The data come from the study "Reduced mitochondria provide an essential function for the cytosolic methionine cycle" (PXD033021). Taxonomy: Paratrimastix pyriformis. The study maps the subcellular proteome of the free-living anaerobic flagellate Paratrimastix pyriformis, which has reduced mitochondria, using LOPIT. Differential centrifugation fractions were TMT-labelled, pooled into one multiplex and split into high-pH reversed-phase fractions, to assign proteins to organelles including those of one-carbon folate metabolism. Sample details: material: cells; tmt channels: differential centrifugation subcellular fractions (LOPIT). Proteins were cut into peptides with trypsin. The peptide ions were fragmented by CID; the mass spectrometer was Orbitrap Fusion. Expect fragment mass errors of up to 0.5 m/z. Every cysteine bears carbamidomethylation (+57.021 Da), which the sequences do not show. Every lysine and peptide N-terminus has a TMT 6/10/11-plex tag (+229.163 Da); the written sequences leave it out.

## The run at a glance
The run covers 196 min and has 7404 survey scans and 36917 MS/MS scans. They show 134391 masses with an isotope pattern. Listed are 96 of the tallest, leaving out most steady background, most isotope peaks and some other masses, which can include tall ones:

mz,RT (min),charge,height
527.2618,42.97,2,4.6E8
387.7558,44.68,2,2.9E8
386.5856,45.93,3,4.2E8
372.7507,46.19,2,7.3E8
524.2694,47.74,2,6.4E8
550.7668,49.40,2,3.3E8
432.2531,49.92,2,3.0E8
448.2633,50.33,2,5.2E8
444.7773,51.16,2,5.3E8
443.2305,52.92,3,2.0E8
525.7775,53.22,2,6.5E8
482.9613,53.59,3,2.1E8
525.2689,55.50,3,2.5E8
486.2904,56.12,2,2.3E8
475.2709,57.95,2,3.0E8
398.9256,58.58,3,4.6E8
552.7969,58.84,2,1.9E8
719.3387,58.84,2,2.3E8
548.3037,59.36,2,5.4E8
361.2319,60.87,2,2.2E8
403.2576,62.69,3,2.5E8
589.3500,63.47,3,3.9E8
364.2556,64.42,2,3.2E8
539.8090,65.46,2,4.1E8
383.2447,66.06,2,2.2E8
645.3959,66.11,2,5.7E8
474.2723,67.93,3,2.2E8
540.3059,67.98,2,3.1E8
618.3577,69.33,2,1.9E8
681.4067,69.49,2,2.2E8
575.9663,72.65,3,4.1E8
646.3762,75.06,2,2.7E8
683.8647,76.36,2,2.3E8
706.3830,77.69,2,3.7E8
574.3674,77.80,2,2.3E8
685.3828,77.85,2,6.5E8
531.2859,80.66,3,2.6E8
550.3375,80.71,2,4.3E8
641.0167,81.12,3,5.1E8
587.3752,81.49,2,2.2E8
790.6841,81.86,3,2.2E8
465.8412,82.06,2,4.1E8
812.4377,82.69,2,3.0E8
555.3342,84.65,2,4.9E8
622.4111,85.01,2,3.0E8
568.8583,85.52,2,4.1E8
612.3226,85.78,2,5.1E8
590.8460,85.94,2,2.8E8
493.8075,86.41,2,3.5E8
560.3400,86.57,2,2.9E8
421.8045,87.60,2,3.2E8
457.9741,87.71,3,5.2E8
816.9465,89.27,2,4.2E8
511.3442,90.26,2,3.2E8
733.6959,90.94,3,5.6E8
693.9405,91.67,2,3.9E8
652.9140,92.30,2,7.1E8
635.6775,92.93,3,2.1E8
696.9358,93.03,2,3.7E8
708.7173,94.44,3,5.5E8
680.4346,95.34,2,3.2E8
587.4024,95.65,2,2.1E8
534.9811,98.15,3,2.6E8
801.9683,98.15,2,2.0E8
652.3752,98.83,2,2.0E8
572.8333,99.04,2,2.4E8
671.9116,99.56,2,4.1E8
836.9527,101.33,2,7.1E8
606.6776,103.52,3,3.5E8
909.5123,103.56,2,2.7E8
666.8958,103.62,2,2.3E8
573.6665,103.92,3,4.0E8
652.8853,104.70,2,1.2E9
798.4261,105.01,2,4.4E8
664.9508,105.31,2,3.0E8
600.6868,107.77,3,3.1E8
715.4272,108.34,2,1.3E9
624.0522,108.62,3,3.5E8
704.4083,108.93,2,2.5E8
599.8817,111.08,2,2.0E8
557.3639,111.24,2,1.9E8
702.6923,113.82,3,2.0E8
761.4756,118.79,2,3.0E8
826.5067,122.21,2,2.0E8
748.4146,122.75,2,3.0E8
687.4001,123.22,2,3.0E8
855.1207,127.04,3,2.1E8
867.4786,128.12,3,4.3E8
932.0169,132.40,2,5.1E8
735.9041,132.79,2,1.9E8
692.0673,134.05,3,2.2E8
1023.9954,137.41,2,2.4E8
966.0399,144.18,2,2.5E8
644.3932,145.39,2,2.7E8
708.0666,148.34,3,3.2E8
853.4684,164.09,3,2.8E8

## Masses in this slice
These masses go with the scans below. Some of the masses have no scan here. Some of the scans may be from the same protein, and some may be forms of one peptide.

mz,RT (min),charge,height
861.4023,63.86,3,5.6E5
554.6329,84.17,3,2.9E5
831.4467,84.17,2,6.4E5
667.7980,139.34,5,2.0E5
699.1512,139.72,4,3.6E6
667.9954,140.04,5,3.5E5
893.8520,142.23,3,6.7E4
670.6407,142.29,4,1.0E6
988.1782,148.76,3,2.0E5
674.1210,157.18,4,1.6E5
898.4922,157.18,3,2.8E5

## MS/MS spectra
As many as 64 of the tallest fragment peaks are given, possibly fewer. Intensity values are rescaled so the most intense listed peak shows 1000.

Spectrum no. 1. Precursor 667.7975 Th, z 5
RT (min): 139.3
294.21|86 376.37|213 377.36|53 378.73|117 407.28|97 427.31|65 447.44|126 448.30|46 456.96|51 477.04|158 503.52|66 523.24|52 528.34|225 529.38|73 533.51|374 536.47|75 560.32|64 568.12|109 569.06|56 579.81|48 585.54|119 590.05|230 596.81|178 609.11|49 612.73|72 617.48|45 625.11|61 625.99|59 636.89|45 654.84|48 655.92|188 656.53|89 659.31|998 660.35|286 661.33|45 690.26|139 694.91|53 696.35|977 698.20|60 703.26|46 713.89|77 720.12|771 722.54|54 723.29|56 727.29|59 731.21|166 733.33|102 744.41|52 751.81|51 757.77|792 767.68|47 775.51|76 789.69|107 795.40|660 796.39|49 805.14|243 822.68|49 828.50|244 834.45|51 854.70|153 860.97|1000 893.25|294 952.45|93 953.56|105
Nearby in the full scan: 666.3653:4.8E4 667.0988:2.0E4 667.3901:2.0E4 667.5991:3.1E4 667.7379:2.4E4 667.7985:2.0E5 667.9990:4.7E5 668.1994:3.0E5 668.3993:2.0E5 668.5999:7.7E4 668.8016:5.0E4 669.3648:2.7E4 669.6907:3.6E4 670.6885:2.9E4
First choice: QVAMPPVLLAPIRPDIVHFVHTNLAK
Est. probability: 0.99
Source protein: 60S ribosomal protein L4-B (PAPYR_3199, A0ABQ8UQ40)
Fragment ions: 376.37 = y1; 377.36 = y1 isotope; 447.44 = y2; 448.30 = y2 isotope; 477.04 = b7^2; 528.34 = b3; 529.38 = b3 isotope; 533.51 = b8^2; 560.32 = y3; 590.05 = b9^2; 656.53 = y4-18; 659.31 = b4; 660.35 = b4 isotope; 696.35 = y16^3; 720.12 = y17^3; 757.77 = y18^3; 775.51 = y5; 795.40 = y19^3; 828.50 = y20^3; 860.97 = y13^2 or y21^3; 893.25 = y22^3; 952.45 = b7

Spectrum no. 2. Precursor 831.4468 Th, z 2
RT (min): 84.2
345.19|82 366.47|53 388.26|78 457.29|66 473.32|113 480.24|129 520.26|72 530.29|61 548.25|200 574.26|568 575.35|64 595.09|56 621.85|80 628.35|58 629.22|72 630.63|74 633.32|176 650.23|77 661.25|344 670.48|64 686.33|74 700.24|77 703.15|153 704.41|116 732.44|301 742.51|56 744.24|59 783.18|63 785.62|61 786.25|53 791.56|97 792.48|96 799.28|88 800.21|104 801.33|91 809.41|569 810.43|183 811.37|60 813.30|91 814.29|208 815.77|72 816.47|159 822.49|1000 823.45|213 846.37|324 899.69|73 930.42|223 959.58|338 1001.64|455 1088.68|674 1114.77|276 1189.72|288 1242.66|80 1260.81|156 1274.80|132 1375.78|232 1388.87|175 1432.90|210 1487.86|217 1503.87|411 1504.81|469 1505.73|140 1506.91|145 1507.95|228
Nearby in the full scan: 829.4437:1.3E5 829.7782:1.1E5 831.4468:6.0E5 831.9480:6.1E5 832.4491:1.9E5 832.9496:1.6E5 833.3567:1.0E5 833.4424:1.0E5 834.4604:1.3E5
First choice: GTCLANLETAQVR
Est. probability: 0.99
Source protein: WS beta-transducin repeats protein (PAPYR_721, A0ABQ8UZB0)
Fragment ions: 388.26 = b2; 473.32 = y4; 520.26 = a3; 530.29 = b3-18; 548.25 = b3; 574.26 = y5; 575.35 = y5 isotope; 633.32 = a4; 661.25 = b4; 686.33 = y6-17; 704.41 = a5; 732.44 = b5; 816.47 = y7; 822.49 = precursor-18^2; 846.37 = b6; 930.42 = y8; 959.58 = b7; 1001.64 = y9; 1088.68 = b8; 1114.77 = y10; 1189.72 = b9; 1242.66 = b10-18; 1260.81 = b10; 1274.80 = y11; 1375.78 = y12; 1388.87 = b11; 1487.86 = b12

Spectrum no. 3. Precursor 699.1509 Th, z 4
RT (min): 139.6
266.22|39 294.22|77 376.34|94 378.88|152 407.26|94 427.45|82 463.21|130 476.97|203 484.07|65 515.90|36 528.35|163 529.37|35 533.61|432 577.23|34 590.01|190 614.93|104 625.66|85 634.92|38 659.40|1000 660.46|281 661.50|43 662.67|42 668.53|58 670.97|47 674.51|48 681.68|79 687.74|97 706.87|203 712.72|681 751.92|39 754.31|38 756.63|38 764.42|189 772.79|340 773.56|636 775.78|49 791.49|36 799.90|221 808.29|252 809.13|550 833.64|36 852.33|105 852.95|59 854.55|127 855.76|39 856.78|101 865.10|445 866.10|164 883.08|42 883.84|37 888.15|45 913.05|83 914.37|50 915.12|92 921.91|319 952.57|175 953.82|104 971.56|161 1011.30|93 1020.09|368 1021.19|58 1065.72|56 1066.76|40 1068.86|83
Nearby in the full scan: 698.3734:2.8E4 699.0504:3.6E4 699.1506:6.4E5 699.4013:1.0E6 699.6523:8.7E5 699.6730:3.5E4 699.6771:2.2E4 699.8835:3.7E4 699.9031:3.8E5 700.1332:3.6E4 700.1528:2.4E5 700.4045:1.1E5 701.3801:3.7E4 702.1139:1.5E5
Compared with scan 1, the neutral mass is about 541.38 Da lighter. Shared peaks include scan 1's b3, b4, b7 and b7^2. Moved by the same mass, divided by the ion's charge: scan 1's y19^3 to 614.93 (y16^3 here), y22^3 to 712.72 (y19^3 here).
First choice: QVAMPPVLLAPIRPDIVHFVHTN
Est. probability: 0.99
Source protein: 60S ribosomal protein L4-B (PAPYR_3199, A0ABQ8UQ40)
Fragment ions: 378.88 = b5^2; 427.45 = y7^2 or b6^2; 476.97 = b7^2; 528.35 = b3; 529.37 = b3 isotope; 533.61 = b8^2 or y14-18^3; 590.01 = y10^2 or b9^2; 614.93 = y16^3; 659.40 = b4; 660.46 = b4 isotope; 712.72 = y19^3; 754.31 = y6; 756.63 = b5; 772.79 = y13^2; 808.29 = y14^2 or b13^2; 854.55 = b21^3; 865.10 = y15^2; 921.91 = y16^2; 952.57 = b7; 1065.72 = b8; 1066.76 = b8 isotope

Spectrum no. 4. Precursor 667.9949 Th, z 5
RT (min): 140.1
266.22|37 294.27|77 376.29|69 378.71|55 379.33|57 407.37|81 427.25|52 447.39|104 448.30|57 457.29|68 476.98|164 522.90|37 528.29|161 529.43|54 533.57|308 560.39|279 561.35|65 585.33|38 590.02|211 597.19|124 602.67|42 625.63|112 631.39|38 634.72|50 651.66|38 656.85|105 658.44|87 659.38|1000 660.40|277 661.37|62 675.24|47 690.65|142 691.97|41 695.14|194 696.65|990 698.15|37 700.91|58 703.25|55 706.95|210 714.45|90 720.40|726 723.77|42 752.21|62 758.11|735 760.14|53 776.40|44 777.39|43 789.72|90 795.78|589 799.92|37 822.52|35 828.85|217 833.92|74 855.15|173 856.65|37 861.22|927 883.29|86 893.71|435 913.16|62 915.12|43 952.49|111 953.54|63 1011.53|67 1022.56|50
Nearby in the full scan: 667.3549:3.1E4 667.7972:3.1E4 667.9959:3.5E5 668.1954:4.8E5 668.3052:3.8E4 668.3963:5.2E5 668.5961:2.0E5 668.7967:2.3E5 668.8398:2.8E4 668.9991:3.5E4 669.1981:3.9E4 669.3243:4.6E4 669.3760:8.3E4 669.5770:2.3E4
Against scan 1, this peptide measures about 0.99 Da heavier. Recurring here: that scan's y1, y2, y3, y16^3, y17^3, y18^3, y19^3 and y20^3.
First choice: QVAMPPVLLAPIRPDIVHFVHTN[Deamidated]LAK
Est. probability: 0.95
Source protein: 60S ribosomal protein L4-B (PAPYR_3199, A0ABQ8UQ40)
Fragment ions: 376.29 = y1; 447.39 = y2; 457.29 = b2; 476.98 = b7^2; 528.29 = b3; 529.43 = b3 isotope; 560.39 = y3; 561.35 = y3 isotope; 590.02 = b9^2; 631.39 = a4; 659.38 = b4; 660.40 = b4 isotope; 696.65 = y16^3; 720.40 = y17^3; 758.11 = y18^3; 776.40 = y5; 795.78 = y19^3; 828.85 = y20^3; 861.22 = y13^2; 952.49 = b7; 953.54 = b7 isotope

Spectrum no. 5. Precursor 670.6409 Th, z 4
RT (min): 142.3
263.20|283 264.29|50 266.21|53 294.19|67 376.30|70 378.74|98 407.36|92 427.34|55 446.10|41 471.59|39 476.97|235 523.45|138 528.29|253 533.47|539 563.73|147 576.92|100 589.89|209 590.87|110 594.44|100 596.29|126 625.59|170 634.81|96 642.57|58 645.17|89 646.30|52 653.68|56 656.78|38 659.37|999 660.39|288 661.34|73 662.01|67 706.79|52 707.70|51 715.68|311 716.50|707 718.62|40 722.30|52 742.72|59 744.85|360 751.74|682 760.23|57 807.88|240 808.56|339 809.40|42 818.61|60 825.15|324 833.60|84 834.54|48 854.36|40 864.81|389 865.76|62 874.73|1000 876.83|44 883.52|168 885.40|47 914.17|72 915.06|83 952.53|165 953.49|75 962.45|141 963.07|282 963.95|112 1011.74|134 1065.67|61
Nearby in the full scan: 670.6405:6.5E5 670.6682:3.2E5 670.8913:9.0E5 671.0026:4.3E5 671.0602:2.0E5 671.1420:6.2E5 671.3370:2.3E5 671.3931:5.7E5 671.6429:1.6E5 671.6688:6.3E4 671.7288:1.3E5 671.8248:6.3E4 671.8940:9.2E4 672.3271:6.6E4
Compared with scan 3, the neutral mass is about 114.04 Da lighter. Shared peaks include scan 3's b3, b4, b5^2, b7, b7^2 and b8. Shifted by that mass, divided by the ion's charge: scan 3's y13^2 to 715.68 (y12^2 here), y15^2 to 807.88 (y14^2 here), y16^2 to 864.81 (y15^2 here), y16^3 to 576.92 (y15^3 here).
First choice: QVAMPPVLLAPIRPDIVHFVHT
Est. probability: 0.99
Source protein: 60S ribosomal protein L4-B (PAPYR_3199, A0ABQ8UQ40)
Fragment ions: 378.74 = b5^2; 476.97 = b7^2; 528.29 = b3; 576.92 = y15^3; 589.89 = b9^2; 625.59 = b10^2; 659.37 = b4; 660.39 = b4 isotope; 715.68 = y12^2; 751.74 = y13^2; 807.88 = y14^2; 864.81 = y15^2; 914.17 = y16^2; 952.53 = b7; 953.49 = b7 isotope; 962.45 = y17^2 or b16-18^2; 1065.67 = b8

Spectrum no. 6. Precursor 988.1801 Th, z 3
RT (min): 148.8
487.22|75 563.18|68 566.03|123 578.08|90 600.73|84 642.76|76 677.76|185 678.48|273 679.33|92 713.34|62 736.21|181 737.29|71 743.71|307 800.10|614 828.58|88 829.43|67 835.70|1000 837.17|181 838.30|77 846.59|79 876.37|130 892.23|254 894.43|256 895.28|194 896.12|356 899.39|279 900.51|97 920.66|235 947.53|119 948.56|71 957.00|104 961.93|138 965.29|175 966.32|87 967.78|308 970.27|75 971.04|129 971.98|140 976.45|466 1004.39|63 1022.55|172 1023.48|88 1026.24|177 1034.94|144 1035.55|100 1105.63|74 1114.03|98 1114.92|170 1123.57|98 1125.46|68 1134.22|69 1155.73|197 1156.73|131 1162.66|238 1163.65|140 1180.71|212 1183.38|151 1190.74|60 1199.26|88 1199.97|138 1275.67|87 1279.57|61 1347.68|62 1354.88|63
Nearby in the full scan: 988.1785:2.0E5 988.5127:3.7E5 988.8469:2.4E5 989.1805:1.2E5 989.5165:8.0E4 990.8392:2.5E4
First choice: SAVLLDAPTEGAMLALGTGAGTGLCSGSR
Est. probability: 0.99
Source protein: 60S ribosomal protein L4-B (PAPYR_3199, A0ABQ8UQ40)
Fragment ions: 487.22 = b3; 566.03 = y5; 713.34 = b5; 736.21 = y7; 737.29 = y7 isotope; 800.10 = b14^2; 828.58 = b6; 835.70 = b15^2; 837.17 = y8; 838.30 = y8 isotope; 876.37 = y9-18; 892.23 = b16^2; 894.43 = y9; 899.39 = b7; 900.51 = b7 isotope; 920.66 = b17^2; 961.93 = b18-18^2; 965.29 = y10; 966.32 = y10 isotope; 971.04 = b18^2; 1004.39 = y11-18; 1022.55 = y11; 1023.48 = y11 isotope; 1034.94 = b20^2; 1114.03 = b22^2; 1123.57 = y12; 1125.46 = y24^2; 1199.26 = b24^2

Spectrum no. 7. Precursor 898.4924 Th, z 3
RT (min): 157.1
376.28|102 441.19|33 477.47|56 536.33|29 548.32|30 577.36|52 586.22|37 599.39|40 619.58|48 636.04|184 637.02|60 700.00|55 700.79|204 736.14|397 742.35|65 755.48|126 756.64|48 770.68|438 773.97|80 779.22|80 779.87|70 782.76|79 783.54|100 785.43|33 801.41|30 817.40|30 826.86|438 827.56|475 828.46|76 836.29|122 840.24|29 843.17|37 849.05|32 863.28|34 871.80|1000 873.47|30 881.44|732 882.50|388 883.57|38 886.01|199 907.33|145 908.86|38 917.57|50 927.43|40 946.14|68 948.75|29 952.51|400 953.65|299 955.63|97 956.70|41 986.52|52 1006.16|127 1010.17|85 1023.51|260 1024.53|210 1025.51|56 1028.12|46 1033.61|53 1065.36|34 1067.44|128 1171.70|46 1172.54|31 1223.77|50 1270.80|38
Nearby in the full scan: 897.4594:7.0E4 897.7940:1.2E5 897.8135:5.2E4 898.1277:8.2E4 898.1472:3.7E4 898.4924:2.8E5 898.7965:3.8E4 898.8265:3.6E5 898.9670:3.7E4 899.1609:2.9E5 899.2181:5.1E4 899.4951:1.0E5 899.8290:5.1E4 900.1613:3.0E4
First choice: AAQVGVSLSEVEASIAAPFTCK
Est. probability: 0.99
Source protein: Cation-transporting ATPase 13A2 (PAPYR_2463, A0ABQ8USG8)
Fragment ions: 376.28 = y1; 536.33 = y2; 599.39 = b4; 636.04 = b11^2; 700.79 = b12^2; 736.14 = b13^2; 755.48 = b6; 756.64 = b6 isotope; 770.68 = b14-18^2; 826.86 = y13^2 or b15-18^2; 836.29 = b15^2; 871.80 = b16^2; 881.44 = y5; 882.50 = y5 isotope; 907.33 = b17^2; 952.51 = y6; 953.65 = y6 isotope; 955.63 = b8 or b18^2; 1023.51 = y7; 1024.53 = y7 isotope; 1171.70 = b10; 1172.54 = b10 isotope; 1223.77 = y9; 1270.80 = b11

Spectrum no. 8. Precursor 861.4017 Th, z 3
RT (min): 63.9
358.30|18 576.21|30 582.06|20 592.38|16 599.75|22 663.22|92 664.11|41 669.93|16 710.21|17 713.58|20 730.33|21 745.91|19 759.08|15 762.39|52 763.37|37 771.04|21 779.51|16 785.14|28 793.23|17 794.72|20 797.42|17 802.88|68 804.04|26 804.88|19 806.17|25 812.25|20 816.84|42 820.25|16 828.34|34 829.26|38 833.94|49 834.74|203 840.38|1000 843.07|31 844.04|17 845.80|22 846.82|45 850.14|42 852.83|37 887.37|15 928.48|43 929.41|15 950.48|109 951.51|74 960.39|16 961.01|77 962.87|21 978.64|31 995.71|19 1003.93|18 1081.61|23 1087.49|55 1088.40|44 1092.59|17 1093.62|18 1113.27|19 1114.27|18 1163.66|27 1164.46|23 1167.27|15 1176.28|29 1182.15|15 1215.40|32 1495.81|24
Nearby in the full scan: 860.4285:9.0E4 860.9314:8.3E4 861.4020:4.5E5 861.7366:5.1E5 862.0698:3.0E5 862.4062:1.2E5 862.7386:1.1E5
First choice: QAYAVSENAGM[Oxidation]QHSAESWGTGR
Est. probability: 0.99
Source protein: 60S ribosomal protein L4-B (PAPYR_3199, A0ABQ8UQ40)
Fragment ions: 576.21 = y5; 663.22 = y6 or b4; 762.39 = b5; 802.88 = y15^2; 816.84 = b13^2; 950.48 = y9; 951.51 = y9 isotope; 978.64 = b7; 1087.49 = y10; 1088.40 = y10 isotope; 1163.66 = b9; 1176.28 = b20^2; 1215.40 = y11; 1495.81 = b12

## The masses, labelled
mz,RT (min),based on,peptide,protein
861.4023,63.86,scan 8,QAYAVSENAGM[Oxidation]QHSAESWGTGR,60S ribosomal protein L4-B (A0ABQ8UQ40)
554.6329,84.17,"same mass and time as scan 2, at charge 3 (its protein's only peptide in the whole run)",GTCLANLETAQVR,WS beta-transducin repeats protein (A0ABQ8UZB0) (rests on one peptide)
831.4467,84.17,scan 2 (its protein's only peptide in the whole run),GTCLANLETAQVR,WS beta-transducin repeats protein (A0ABQ8UZB0) (rests on one peptide)
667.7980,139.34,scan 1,QVAMPPVLLAPIRPDIVHFVHTNLAK,60S ribosomal protein L4-B (A0ABQ8UQ40)
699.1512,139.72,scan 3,QVAMPPVLLAPIRPDIVHFVHTN,60S ribosomal protein L4-B (A0ABQ8UQ40)
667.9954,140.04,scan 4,QVAMPPVLLAPIRPDIVHFVHTN[Deamidated]LAK,60S ribosomal protein L4-B (A0ABQ8UQ40)
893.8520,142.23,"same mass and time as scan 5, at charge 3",QVAMPPVLLAPIRPDIVHFVHT,60S ribosomal protein L4-B (A0ABQ8UQ40)
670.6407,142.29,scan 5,QVAMPPVLLAPIRPDIVHFVHT,60S ribosomal protein L4-B (A0ABQ8UQ40)
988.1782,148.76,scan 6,SAVLLDAPTEGAMLALGTGAGTGLCSGSR,60S ribosomal protein L4-B (A0ABQ8UQ40)
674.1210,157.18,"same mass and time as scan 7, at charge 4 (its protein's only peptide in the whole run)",AAQVGVSLSEVEASIAAPFTCK,Cation-transporting ATPase 13A2 (A0ABQ8USG8) (rests on one peptide)
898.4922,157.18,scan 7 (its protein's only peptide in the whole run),AAQVGVSLSEVEASIAAPFTCK,Cation-transporting ATPase 13A2 (A0ABQ8USG8) (rests on one peptide)

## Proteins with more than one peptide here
- Scans 1, 3, 4, 5, 6 and 8: 5 peptides of 60S ribosomal protein L4-B (PAPYR_3199, A0ABQ8UQ40). These scans cover residues 325-353, 607-632 and 636-657 of its 936 residues.